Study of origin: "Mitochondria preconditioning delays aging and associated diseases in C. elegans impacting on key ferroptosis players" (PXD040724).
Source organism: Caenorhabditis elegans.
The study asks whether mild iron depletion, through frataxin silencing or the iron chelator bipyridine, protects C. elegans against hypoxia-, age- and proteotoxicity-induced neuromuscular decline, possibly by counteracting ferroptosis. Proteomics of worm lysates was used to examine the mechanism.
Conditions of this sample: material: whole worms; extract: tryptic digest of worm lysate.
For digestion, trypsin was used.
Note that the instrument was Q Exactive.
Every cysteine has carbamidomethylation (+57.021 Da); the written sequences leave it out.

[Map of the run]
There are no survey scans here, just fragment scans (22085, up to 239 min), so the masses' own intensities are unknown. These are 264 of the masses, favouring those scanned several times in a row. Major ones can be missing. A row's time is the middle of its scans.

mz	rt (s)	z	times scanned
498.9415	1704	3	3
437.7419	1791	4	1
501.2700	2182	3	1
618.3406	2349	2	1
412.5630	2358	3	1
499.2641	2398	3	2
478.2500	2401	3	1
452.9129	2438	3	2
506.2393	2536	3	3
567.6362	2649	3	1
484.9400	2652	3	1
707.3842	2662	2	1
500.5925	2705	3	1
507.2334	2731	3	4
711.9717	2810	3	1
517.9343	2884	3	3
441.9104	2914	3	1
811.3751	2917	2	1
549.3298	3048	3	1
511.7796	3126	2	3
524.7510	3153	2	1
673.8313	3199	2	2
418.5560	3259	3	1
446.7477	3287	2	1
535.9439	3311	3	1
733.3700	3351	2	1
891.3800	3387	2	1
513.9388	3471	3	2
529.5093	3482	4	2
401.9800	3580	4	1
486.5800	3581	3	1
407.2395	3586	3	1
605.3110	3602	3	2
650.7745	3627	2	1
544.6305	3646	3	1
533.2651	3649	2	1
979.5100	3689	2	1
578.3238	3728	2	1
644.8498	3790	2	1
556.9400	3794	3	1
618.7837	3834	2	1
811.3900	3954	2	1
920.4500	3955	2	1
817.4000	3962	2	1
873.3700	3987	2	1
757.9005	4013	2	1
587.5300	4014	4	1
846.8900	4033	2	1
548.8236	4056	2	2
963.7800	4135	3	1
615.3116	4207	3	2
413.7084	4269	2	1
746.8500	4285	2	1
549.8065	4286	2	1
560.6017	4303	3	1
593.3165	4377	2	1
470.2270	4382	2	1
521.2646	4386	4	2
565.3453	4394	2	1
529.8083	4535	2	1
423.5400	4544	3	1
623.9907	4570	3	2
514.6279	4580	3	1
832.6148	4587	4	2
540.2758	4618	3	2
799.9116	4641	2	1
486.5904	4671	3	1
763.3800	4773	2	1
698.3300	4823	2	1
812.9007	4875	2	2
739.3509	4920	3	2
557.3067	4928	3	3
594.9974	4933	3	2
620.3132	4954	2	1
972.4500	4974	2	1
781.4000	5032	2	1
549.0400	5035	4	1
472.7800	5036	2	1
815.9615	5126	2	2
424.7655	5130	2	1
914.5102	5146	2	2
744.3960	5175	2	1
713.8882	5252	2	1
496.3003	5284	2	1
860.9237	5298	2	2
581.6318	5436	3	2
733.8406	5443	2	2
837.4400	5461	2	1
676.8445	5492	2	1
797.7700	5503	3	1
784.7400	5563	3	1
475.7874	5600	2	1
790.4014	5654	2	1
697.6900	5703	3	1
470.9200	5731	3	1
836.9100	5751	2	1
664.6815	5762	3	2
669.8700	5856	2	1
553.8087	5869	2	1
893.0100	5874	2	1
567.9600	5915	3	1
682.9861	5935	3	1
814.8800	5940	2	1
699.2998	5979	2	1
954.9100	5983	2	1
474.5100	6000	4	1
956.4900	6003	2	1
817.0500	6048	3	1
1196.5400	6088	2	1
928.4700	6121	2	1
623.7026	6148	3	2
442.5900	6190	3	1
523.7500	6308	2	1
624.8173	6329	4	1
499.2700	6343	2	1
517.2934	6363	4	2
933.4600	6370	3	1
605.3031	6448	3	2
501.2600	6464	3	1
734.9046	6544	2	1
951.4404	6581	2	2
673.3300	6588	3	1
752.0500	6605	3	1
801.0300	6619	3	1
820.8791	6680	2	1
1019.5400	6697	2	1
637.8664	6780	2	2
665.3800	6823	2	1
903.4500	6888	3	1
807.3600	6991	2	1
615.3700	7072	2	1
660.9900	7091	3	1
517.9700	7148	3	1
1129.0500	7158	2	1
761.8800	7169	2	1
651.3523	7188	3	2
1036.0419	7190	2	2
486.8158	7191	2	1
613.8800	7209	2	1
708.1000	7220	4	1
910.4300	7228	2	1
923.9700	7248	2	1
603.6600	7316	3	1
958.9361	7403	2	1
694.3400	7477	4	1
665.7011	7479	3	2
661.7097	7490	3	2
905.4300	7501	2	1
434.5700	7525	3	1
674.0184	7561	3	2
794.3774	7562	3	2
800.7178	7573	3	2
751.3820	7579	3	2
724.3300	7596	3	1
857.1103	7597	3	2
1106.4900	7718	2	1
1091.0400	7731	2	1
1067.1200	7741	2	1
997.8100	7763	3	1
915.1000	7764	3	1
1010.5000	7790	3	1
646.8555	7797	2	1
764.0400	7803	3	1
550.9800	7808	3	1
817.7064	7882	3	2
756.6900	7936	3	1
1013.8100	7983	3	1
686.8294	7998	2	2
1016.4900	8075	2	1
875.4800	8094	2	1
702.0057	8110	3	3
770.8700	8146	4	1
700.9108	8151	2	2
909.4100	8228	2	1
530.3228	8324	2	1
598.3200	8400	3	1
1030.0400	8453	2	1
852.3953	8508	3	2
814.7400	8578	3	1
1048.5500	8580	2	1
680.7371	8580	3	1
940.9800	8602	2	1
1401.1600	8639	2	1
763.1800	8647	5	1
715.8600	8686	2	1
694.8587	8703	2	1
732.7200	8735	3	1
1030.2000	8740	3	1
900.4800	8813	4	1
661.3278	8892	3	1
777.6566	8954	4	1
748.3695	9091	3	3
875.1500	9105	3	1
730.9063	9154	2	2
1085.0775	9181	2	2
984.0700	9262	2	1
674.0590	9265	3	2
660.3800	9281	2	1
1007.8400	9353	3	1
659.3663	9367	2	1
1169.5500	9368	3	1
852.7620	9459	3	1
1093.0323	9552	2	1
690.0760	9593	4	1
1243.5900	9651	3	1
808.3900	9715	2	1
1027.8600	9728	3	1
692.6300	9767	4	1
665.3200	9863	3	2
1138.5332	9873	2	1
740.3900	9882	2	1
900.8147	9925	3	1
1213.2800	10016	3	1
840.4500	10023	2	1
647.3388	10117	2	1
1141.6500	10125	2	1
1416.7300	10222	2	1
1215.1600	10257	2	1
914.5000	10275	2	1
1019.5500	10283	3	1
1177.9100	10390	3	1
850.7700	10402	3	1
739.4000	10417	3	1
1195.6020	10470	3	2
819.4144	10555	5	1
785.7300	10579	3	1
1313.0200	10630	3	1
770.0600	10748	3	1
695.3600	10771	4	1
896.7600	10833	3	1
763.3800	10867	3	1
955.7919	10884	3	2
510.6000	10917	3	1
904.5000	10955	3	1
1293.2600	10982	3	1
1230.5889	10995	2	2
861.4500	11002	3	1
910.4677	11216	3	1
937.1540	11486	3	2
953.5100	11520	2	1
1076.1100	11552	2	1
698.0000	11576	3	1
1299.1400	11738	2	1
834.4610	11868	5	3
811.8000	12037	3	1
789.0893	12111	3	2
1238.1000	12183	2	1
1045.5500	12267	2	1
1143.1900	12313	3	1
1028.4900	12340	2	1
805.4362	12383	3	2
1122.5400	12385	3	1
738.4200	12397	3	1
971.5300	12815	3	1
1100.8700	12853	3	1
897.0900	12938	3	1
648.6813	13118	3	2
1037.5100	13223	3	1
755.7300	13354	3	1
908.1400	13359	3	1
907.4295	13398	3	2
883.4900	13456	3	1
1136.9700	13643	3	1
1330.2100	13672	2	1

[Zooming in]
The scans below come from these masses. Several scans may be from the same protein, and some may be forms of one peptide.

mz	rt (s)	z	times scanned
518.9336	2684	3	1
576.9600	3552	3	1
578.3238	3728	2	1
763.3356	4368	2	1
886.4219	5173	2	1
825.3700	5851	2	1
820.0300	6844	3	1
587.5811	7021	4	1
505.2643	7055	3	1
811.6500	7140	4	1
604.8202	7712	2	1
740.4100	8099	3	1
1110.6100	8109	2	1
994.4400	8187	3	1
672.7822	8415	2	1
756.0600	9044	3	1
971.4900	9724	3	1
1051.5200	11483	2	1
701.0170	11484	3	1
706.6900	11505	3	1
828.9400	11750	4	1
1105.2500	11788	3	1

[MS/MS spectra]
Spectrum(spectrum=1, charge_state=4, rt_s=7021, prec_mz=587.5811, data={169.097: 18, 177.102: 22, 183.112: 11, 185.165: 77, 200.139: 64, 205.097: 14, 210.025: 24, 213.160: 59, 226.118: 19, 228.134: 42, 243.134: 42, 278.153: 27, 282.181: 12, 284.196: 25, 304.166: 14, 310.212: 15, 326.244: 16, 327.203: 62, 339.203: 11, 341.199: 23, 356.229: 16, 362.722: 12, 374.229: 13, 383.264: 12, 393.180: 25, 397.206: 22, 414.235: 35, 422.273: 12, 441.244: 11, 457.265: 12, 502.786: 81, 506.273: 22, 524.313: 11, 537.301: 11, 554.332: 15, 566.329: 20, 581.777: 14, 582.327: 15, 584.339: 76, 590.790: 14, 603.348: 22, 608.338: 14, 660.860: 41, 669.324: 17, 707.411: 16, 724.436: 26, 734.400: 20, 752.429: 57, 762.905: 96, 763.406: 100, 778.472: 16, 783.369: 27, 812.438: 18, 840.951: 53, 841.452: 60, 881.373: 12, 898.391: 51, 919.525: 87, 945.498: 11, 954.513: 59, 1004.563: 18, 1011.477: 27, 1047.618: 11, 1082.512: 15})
Fragment matches: 185.165 a2; 213.160 b2; 228.134 internal IGG; 304.166 internal VGF; 327.203 b3; 422.273 y3; 524.313 y9^2; 537.301 b6-NH3; 554.332 b6; 603.348 y11^2; 608.338 y5; 660.860 y12^2; 707.411 b8-NH3; 724.436 b8; 734.400 y13^2; 762.905 y14^2; 763.406 y14^2+i; 812.438 y15^2; 840.951 y16^2; 841.452 y16^2+i; 919.525 y8; 954.513 y19^2; 1047.618 y9
Peptide: VINIGGLGVGFDSAKPLTGEFKK (almost certain, 99%)
From: UDP-glucuronosyltransferase (ugt-61, O16276)

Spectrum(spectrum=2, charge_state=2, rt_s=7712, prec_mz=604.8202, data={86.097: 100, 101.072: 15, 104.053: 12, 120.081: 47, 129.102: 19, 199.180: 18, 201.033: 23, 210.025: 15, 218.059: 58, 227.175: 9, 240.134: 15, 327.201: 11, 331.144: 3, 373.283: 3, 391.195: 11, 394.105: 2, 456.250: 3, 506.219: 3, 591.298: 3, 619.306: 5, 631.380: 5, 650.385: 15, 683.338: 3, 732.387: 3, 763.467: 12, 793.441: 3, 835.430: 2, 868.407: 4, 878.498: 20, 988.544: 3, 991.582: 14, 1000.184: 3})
Fragment matches: 86.097 L/I immonium; 129.102 y1-H2O; 199.180 internal LI-CO; 218.059 b2; 227.175 internal LI; 331.144 b3; 373.283 y3; 391.195 internal IYN; 650.385 y5; 763.467 y6; 878.498 y7; 991.582 y8
Peptide: GCLDIYNLIK (almost certain, 99%)
From: DUF19 domain-containing protein (nspg-9, O17954)

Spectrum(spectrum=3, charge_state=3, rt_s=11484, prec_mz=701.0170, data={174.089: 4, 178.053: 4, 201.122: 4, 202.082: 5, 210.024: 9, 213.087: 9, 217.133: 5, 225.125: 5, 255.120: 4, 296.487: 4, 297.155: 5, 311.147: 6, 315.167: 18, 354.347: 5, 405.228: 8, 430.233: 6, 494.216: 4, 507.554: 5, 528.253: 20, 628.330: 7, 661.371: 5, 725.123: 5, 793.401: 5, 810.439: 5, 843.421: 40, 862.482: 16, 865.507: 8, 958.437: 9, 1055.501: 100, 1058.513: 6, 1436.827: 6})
Fragment matches: 174.089 a2; 201.122 internal SL; 202.082 b2; 213.087 internal PD; 297.155 b3-H2O; 315.167 b3; 405.228 y3; 528.253 y8^2; 628.330 b6; 843.421 y6; 958.437 y7; 1055.501 y8
Peptide: NSLLEAFASLPDYQFVMR (highly likely, 90%)
From: UDP-glucuronosyltransferase (ugt-61, O16276)

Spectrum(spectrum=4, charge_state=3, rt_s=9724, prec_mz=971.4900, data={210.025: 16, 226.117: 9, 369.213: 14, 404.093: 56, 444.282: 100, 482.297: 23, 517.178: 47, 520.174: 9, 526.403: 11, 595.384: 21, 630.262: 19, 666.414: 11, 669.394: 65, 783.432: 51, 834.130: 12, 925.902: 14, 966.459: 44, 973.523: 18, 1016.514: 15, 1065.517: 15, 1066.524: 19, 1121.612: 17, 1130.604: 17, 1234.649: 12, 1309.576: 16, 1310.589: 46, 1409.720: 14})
Fragment matches: no ion series assigned
Peptide: not identified
Several fragments fit a peptide of similar m/z: APSLIIAPDGSVLFECICNANPQPTVK, charge 3, m/z 971.16; its peaks: 369.213 b4; 444.282 y4; 482.297 b5; 595.384 b6; 666.414 b7; 669.394 y6; 783.432 y7

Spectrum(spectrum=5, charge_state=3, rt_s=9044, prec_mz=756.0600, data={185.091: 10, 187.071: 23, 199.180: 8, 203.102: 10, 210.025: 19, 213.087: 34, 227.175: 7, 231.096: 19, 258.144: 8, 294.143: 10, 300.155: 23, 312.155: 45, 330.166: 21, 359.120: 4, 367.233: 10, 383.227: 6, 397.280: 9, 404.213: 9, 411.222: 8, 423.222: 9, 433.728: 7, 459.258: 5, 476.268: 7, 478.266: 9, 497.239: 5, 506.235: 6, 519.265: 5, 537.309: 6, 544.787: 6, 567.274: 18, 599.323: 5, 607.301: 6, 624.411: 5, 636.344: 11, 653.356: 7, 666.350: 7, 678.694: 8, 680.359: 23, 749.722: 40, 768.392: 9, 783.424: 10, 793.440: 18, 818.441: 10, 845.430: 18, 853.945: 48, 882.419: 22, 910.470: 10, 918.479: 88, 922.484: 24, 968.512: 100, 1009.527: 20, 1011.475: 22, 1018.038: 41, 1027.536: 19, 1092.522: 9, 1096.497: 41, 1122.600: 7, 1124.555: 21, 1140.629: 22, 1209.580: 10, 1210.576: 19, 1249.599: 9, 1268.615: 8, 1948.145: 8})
Fragment matches: 199.180 internal IL-CO; 203.102 a2; 213.087 b2-H2O; 227.175 internal IL; 231.096 b2; 258.144 y2-NH3; 300.155 internal VEA; 312.155 b3-H2O; 330.166 b3; 359.120 internal END; 411.222 b4-H2O; 497.239 y8-H2O^2; 506.235 y8^2; 636.344 y5-NH3; 653.356 y5; 678.694 y17^3; 749.722 precursor-NH3^3; 768.392 y6; 818.441 y13^2; 845.430 y14-NH3^2; 853.945 y14^2; 882.419 y7; 918.479 y15^2; 1009.527 b9-H2O; 1011.475 y8; 1027.536 b9; 1122.600 b10-H2O; 1124.555 y9; 1140.629 b10
Peptide: ETVVEALREILENDSYKQK as its M+2 isotope (almost certain, 99%)
From: UDP-glucuronosyltransferase (ugt-61, O16276)

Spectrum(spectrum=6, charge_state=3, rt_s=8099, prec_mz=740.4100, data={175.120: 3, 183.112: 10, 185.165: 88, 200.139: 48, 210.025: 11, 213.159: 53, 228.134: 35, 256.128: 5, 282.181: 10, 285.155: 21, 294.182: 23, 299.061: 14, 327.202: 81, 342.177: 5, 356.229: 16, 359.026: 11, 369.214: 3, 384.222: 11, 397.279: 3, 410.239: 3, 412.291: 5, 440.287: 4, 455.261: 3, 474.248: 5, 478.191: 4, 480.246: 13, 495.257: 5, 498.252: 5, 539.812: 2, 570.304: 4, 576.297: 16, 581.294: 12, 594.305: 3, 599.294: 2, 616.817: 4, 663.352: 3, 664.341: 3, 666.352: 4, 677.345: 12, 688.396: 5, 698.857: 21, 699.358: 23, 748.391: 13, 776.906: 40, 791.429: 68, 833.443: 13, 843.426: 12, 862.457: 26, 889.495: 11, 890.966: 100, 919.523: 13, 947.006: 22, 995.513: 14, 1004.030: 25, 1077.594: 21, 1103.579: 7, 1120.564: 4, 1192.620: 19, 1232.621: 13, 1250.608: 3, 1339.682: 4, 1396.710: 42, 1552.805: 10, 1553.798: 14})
Compared with scan 1, the neutral mass is about 128.09 Da lighter. Recurring here: that scan's b2 and b3. Shifted by that mass, divided by the ion's charge: scan 1's y3 to 294.182 (y2 here), y5 to 480.246 (y4 here), y8 to 791.429 (y7 here), y9 to 919.523 (y8 here), y14^2 to 698.857 (y13^2 here).
Fragment matches: 185.165 a2; 200.139 internal AK; 213.159 b2; 228.134 internal IN; 285.155 internal NIG; 294.182 y2; 327.202 b3; 342.177 internal NIGG; 369.214 internal PLTG; 384.222 internal SAKP; 412.291 a4; 440.287 b4; 480.246 y4; 498.252 internal PLTGE; 581.294 y5; 677.345 y6-NH3; 698.857 y13^2; 699.358 y13^2+i; 748.391 y14^2; 776.906 y15^2; 791.429 y7; 833.443 y16^2; 919.523 y8; 947.006 y19^2; 995.513 y20-NH3^2; 1004.030 y20^2; 1077.594 y10; 1192.620 y11; 1339.682 y12; 1396.710 y13; 1552.805 y15; 1553.798 y15+i
Peptide: VINIGGLGVGFDSAKPLTGEFK (almost certain, 99%)
From: UDP-glucuronosyltransferase (ugt-61, O16276)

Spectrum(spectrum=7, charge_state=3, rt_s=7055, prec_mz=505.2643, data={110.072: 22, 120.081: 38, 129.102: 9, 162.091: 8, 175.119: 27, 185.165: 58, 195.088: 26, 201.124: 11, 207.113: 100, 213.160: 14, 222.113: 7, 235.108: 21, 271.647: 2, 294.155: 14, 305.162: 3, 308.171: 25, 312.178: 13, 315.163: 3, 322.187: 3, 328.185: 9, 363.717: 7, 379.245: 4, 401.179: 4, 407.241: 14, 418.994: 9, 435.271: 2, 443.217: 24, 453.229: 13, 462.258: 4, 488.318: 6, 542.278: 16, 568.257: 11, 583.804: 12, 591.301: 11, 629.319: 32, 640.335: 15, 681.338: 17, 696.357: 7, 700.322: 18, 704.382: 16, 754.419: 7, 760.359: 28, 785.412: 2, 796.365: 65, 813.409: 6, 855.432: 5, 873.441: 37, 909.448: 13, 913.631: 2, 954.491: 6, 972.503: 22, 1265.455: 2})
Fragment matches: 110.072 H immonium; 120.081 F immonium; 175.119 y1; 185.165 internal VL-CO; 195.088 internal GH; 207.113 a2; 213.160 internal VL; 222.113 y3^2; 235.108 b2; 271.647 y4^2; 294.155 internal GHV; 308.171 internal IGH; 312.178 y2; 315.163 y5^2; 407.241 internal IGHV; 443.217 y3; 542.278 b5; 583.804 y10^2; 629.319 y5; 640.335 y11^2; 754.419 b7; 760.359 y6; 855.432 y7-H2O; 873.441 y7; 954.491 b9-H2O; 972.503 b9
Peptide: SFIGHVLMSVMHR (almost certain, 99%)
From: UDP-glucuronosyltransferase (ugt-61, O16276)

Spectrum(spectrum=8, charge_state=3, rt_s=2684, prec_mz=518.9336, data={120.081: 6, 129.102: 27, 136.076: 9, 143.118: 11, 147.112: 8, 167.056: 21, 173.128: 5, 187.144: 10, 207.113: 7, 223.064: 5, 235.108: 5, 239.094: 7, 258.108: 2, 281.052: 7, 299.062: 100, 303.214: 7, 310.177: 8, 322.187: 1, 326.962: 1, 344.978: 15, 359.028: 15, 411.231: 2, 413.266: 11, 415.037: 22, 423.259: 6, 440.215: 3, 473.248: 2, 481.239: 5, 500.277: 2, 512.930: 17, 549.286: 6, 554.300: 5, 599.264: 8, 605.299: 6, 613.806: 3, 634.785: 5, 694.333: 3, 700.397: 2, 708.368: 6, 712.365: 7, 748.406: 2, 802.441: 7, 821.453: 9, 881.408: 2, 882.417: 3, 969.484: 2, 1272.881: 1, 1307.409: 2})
Fragment matches: 129.102 y1-H2O; 136.076 Y immonium; 147.112 y1; 310.177 y2; 423.259 y3; 440.215 b4-H2O; 512.930 precursor-H2O^3; 549.286 y9^2; 554.300 y4; 605.299 y10-NH3^2; 613.806 y10^2; 712.365 y6
Peptide: QSIEKEQSAMLYK (almost certain, 99%)
From: UDP-glucuronosyltransferase (ugt-61, O16276)

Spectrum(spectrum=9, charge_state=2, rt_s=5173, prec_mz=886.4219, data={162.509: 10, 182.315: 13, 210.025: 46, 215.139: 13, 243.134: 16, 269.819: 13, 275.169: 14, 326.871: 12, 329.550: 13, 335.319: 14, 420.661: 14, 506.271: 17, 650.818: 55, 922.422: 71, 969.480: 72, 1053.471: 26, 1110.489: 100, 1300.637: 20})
Fragment matches: 215.139 a2; 243.134 b2; 275.169 y3; 650.818 y12^2; 969.480 y9; 1300.637 y12
Peptide: ELNDPSFPHTMDIGAK (highly likely, 90%)
From: UDP-glucuronosyltransferase (ugt-61, O16276)

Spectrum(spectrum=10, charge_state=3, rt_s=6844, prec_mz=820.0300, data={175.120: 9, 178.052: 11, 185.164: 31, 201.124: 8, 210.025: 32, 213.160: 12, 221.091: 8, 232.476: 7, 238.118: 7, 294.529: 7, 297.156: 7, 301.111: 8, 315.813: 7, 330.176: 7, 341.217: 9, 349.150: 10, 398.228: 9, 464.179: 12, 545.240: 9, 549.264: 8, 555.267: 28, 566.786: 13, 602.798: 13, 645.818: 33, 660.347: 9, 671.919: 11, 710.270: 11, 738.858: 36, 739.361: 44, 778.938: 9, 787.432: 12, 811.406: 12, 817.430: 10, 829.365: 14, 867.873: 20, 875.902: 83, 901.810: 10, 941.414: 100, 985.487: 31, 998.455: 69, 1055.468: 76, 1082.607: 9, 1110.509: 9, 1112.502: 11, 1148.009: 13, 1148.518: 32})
Fragment matches: 175.120 y1; 221.091 b2; 301.111 internal GQD; 330.176 y5^2; 349.150 b3; 464.179 b4; 566.786 y9^2; 645.818 y11^2; 738.858 y12^2; 739.361 y12^2+i; 875.902 y14^2; 941.414 y15^2; 1055.468 y17^2; 1110.509 y18-H2O^2; 1148.009 y19^2; 1148.518 y19^2+i
Peptide: YGQDLMNCWSAPFQTAPCRR (almost certain, 99%)
From: DUF19 domain-containing protein (nspg-9, O17954)

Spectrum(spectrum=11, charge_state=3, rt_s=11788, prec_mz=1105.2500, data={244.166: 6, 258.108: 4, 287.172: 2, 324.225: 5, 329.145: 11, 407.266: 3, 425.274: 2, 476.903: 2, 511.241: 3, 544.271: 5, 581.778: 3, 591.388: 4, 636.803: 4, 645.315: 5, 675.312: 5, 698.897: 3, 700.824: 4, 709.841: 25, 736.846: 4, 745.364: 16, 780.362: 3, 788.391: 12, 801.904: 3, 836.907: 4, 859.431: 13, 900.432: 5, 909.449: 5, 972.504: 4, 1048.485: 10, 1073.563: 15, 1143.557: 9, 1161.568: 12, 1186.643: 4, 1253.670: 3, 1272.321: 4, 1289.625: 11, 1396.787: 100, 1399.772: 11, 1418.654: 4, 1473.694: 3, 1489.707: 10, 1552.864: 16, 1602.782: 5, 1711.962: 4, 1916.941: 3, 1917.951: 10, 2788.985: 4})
Fragment matches: 244.166 y2; 258.108 internal QE; 324.225 internal PLI; 329.145 internal QEA; 425.274 internal PLIT; 544.271 y5; 636.803 b12-NH3^2; 645.315 b12^2; 675.312 y6; 698.897 y13^2; 700.824 b13-H2O^2; 709.841 b13^2; 736.846 b14-NH3^2; 745.364 b14^2; 788.391 y7; 801.904 b15^2; 836.907 b16-NH3^2; 859.431 y8; 900.432 b18-H2O^2; 909.449 b18^2; 972.504 y9; 1048.485 b10; 1073.563 y10; 1143.557 b11-H2O; 1161.568 b11; 1186.643 y11; 1289.625 b12; 1396.787 y13; 1418.654 b13; 1489.707 b14; 1552.864 y15; 1602.782 b15; 1916.941 b19; 1917.951 b19+i
Peptide: AFITHGGYNSLQEAISAGVPLITIALMGDQPK as its M+1 isotope (almost certain, 99%)
From: UDP-glucuronosyltransferase (ugt-61, O16276)

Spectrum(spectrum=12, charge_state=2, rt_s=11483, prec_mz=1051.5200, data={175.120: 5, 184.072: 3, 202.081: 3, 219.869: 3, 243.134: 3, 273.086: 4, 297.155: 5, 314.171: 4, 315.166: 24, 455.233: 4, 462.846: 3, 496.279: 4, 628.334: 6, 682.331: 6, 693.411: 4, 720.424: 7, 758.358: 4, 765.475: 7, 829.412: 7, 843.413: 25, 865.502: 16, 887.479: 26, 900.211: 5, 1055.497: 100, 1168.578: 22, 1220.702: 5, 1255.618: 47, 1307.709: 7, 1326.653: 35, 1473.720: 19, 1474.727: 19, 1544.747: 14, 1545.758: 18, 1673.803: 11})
Fragment matches: 175.120 y1; 184.072 b2-H2O; 202.081 b2; 243.134 internal LE; 297.155 b3-H2O; 314.171 internal LEA; 315.166 b3; 628.334 b6; 758.358 b7-NH3; 829.412 b8-NH3; 843.413 y6; 1055.497 y8; 1168.578 y9; 1255.618 y10; 1326.653 y11; 1473.720 y12; 1474.727 y12+i; 1544.747 y13; 1545.758 y13+i; 1673.803 y14
Peptide: NSLLEAFASLPDYQFVMR as its M+1 isotope (almost certain, 99%)
From: UDP-glucuronosyltransferase (ugt-61, O16276)

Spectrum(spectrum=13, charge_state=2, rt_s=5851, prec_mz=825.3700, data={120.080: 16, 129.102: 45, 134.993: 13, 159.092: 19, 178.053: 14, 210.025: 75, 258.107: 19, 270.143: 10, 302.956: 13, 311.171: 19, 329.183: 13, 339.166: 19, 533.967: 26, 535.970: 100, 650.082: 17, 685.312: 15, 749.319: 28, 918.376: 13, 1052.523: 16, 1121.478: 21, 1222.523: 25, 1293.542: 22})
Fragment matches: 129.102 y1-H2O; 159.092 W immonium; 258.107 b3; 329.183 internal GVAT; 339.166 b4-H2O; 749.319 y6; 918.376 y7-NH3; 1121.478 y8; 1222.523 y9
Peptide: EAGVATWWACEQNK (highly likely, 90%)
From: DUF19 domain-containing protein (nspg-9, O17954)

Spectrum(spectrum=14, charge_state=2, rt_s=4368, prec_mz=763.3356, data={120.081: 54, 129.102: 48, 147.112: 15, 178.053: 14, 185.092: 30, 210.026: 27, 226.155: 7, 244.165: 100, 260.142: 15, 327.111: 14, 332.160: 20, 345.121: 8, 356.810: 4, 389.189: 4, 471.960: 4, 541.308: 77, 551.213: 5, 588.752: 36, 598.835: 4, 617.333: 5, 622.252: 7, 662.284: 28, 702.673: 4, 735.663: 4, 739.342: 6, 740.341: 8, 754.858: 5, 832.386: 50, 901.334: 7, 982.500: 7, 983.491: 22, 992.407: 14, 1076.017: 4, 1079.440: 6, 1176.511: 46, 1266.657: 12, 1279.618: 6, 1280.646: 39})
Fragment matches: 120.081 F immonium; 129.102 y1-H2O; 147.112 y1; 185.092 b2-H2O; 327.111 internal PSC-H2O; 332.160 b3-H2O; 345.121 internal PSC; 551.213 y4; 588.752 y10^2; 622.252 y5; 662.284 y11^2; 832.386 y7; 992.407 y8; 1079.440 y9; 1176.511 y10
Peptide: TTFPSCPLACDEK (almost certain, 99%)
From: DUF19 domain-containing protein (nspg-9, O17954)

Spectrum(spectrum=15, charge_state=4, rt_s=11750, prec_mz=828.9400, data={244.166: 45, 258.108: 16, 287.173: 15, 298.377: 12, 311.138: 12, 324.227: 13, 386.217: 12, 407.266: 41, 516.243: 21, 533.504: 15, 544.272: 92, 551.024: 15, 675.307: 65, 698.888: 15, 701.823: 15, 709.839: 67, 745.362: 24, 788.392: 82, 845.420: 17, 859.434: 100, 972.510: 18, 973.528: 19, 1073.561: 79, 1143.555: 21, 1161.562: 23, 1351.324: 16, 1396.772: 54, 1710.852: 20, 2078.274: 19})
Fragment matches: 244.166 y2; 258.108 internal QE; 324.227 internal PLI; 544.272 y5; 675.307 y6; 698.888 y13^2; 709.839 b13^2; 745.362 b14^2; 788.392 y7; 845.420 b16^2; 859.434 y8; 972.510 y9; 1073.561 y10; 1143.555 b11-H2O; 1161.562 b11; 1396.772 y13
Peptide: AFITHGGYNSLQEAISAGVPLITIALMGDQPK (highly likely, 90%)
From: UDP-glucuronosyltransferase (ugt-61, O16276)

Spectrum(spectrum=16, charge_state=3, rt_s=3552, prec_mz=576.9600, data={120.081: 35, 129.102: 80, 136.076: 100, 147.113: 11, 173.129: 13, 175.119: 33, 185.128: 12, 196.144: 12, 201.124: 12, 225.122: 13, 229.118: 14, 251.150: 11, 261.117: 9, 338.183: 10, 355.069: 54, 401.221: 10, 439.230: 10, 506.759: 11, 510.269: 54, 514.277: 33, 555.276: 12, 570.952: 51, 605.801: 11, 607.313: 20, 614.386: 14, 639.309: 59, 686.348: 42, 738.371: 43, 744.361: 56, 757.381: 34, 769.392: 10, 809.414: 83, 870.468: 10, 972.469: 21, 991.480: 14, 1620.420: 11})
Fragment matches: 136.076 Y immonium; 175.119 y1; 201.124 internal DI-CO; 229.118 internal DI; 338.183 y2; 439.230 y3; 510.269 y4; 555.276 b5-NH3; 570.952 precursor-H2O^3; 639.309 y5; 686.348 b6; 738.371 y6; 757.381 b7; 809.414 y7; 972.469 y8; 991.480 b9
Peptide: KTDINNAYAVEATYR (almost certain, 99%)
From: DUF19 domain-containing protein (nspg-9, O17954)

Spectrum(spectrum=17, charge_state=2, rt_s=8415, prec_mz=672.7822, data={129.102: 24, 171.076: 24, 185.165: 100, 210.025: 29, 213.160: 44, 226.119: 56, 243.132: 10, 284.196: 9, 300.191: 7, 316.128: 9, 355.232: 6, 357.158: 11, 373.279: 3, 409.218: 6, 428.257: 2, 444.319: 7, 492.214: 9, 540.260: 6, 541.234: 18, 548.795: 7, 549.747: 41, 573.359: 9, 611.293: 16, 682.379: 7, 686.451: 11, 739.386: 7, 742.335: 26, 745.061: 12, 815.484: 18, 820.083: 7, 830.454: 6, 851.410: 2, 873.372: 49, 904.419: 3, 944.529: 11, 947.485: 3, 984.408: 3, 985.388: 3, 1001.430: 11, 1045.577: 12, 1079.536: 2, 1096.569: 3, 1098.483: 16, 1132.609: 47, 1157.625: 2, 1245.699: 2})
Fragment matches: 316.128 a3; 357.158 internal MPQ; 409.218 y3; 492.214 y8-H2O^2; 540.260 y4; 541.234 y9-NH3^2; 549.747 y9^2; 611.293 y5; 742.335 y6; 873.372 y7; 984.408 y8-NH3; 1001.430 y8; 1098.483 y9
Peptide: DMPQMMAMFSR (almost certain, 99%)
From: UDP-glucuronosyltransferase (ugt-61, O16276)
Probable second peptide in the scan: VLSTEEIEALLK, charge 2, m/z 672.88; its peaks: 213.160 b2; 300.191 b3; 373.279 y3; 444.319 y4; 573.359 y5; 815.484 y7; 944.529 y8; 1045.577 y9; 1132.609 y10

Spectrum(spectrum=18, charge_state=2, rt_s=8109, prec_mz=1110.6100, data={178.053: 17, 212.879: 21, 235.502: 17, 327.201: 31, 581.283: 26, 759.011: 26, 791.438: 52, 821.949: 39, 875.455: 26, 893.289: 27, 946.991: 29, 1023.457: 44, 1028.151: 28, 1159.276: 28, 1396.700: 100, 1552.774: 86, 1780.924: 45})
Fragment matches: 327.201 b3; 581.283 y5; 791.438 y7; 946.991 y19^2; 1396.700 y13; 1552.774 y15
Peptide: VINIGGLGVGFDSAKPLTGEFK as its M+1 isotope (about even, 60%)
From: UDP-glucuronosyltransferase (ugt-61, O16276), if the peptide is right

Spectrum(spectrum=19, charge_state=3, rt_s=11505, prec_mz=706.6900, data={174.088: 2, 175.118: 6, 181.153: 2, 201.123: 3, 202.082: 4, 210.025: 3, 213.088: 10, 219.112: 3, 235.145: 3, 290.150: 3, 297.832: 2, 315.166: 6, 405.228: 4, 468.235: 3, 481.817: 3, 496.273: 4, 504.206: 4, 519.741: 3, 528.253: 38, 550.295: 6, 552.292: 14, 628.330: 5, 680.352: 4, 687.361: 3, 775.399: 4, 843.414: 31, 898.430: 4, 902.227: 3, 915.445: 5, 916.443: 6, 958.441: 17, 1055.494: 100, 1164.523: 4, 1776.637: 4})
Fragment matches: 174.088 a2; 175.118 y1; 202.082 b2; 290.150 internal AFA; 315.166 b3; 405.228 y3; 552.292 y4; 628.330 b6; 680.352 y5; 775.399 b7; 843.414 y6; 915.445 b9-H2O; 916.443 b9-NH3; 958.441 y7
Peptide: NSLLEAFASLP[Oxidation]DYQFVMR as its M+1 isotope (more likely than not, 75%)
From: UDP-glucuronosyltransferase (ugt-61, O16276), if the peptide is right

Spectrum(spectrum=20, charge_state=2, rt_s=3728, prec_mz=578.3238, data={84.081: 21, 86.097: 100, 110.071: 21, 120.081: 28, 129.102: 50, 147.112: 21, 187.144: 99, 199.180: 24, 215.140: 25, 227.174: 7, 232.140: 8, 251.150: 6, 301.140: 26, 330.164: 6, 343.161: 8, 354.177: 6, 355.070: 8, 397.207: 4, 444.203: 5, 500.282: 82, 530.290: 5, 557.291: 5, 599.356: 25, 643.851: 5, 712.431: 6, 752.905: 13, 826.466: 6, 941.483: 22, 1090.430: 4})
Fragment matches: 84.081 K-NH3 immonium; 86.097 L/I immonium; 129.102 y1-H2O; 147.112 y1; 187.144 a2; 215.140 b2; 330.164 b3; 343.161 internal LDN; 354.177 internal PAGQ; 444.203 b4; 500.282 y5; 557.291 b5; 599.356 y6; 712.431 y7; 826.466 y8
Peptide: TLDNLVPAGQK (almost certain, 99%)
From: UDP-glucuronosyltransferase (ugt-61, O16276)

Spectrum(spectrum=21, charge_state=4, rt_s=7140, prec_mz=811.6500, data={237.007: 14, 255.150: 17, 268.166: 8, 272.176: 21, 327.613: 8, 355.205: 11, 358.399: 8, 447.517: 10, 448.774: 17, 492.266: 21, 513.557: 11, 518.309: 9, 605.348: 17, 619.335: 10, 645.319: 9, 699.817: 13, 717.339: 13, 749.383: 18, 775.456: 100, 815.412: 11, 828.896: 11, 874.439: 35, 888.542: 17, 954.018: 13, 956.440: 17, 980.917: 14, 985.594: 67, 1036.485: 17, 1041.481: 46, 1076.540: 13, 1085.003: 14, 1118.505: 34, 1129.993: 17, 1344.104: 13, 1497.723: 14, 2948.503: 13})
Fragment matches: 268.166 internal PLG; 272.176 a2; 355.205 y3; 492.266 y4; 605.348 y5; 775.456 y7; 888.542 y8; 985.594 y9; 1041.481 b17-NH3^2; 1129.993 b18^2
Peptide: WLEDEKFDVAYTHIYSTCPLGLIHHAK (about even, 60%)
From: UDP-glucuronosyltransferase (ugt-61, O16276), if the peptide is right

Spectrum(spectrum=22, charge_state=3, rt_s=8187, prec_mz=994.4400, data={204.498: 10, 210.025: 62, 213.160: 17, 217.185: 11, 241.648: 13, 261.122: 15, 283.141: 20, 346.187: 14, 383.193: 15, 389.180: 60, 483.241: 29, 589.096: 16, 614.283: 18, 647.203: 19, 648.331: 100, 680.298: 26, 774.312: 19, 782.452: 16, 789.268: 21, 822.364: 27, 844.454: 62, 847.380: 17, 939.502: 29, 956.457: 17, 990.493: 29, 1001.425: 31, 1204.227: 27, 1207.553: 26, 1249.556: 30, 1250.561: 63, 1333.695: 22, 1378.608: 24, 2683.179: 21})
Fragment matches: 346.187 y3; 483.241 y4; 614.283 y5; 774.312 y6; 847.380 y14^2; 1001.425 y8; 1249.556 y10; 1378.608 y11
Peptide: NPGQTADMLTVCN[Deamidated]SLETFNLCMHGNR (about even, 45%) or NPGQTADMLTVCNSLETFNLCMHGNR as its M+1 isotope (less likely, 20%) or N[Deamidated]PGQTADMLTVCNSLETFNLCMHGNR (less likely, 15%) or NPGQ[Deamidated]TADMLTVCNSLETFNLCMHGNR (less likely, 5%)
The extra dalton could be deamidation or an isotope peak.
From: DUF19 domain-containing protein (nspg-9, O17954)

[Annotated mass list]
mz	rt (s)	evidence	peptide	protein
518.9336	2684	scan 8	QSIEKEQSAMLYK	ugt-61
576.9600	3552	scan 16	KTDINNAYAVEATYR	nspg-9
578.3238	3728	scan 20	TLDNLVPAGQK	ugt-61
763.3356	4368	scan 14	TTFPSCPLACDEK	nspg-9
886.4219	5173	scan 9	ELNDPSFPHTMDIGAK	ugt-61
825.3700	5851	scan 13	EAGVATWWACEQNK	nspg-9
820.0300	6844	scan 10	YGQDLMNCWSAPFQTAPCRR	nspg-9
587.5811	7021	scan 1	VINIGGLGVGFDSAKPLTGEFKK	ugt-61
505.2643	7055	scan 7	SFIGHVLMSVMHR	ugt-61
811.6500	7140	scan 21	WLEDEKFDVAYTHIYSTCPLGLIHHAK (uncertain)	ugt-61, if the peptide is right
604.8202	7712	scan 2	GCLDIYNLIK	nspg-9
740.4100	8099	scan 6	VINIGGLGVGFDSAKPLTGEFK	ugt-61
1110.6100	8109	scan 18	VINIGGLGVGFDSAKPLTGEFK as its M+1 isotope (uncertain)	ugt-61, if the peptide is right
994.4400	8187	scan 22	NPGQTADMLTVCN[Deamidated]SLETFNLCMHGNR (uncertain)	nspg-9
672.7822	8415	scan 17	DMPQMMAMFSR	ugt-61
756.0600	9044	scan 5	ETVVEALREILENDSYKQK as its M+2 isotope	ugt-61
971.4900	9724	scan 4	unassigned	-
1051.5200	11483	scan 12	NSLLEAFASLPDYQFVMR as its M+1 isotope	ugt-61
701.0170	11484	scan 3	NSLLEAFASLPDYQFVMR	ugt-61
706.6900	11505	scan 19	NSLLEAFASLP[Oxidation]DYQFVMR as its M+1 isotope (uncertain)	ugt-61, if the peptide is right
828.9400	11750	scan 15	AFITHGGYNSLQEAISAGVPLITIALMGDQPK	ugt-61
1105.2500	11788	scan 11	AFITHGGYNSLQEAISAGVPLITIALMGDQPK as its M+1 isotope	ugt-61

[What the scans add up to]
- Scans 1, 3, 5, 6, 7, 8, 9, 11, 12, 15, 17 and 20: 10 peptides of UDP-glucuronosyltransferase (ugt-61, O16276). These scans cover residues 84-96, 102-112, 207-219, 233-248, 270-292, 320-337, 370-401, 423-441 and 472-482 of its 530 residues. Scans 18, 19 and 21 may belong here too.
- Scans 2, 10, 13, 14, 16 and 22: 6 peptides of DUF19 domain-containing protein (nspg-9, O17954). These scans cover residues 69-119, 173-206 and 211-223 of its 272 residues.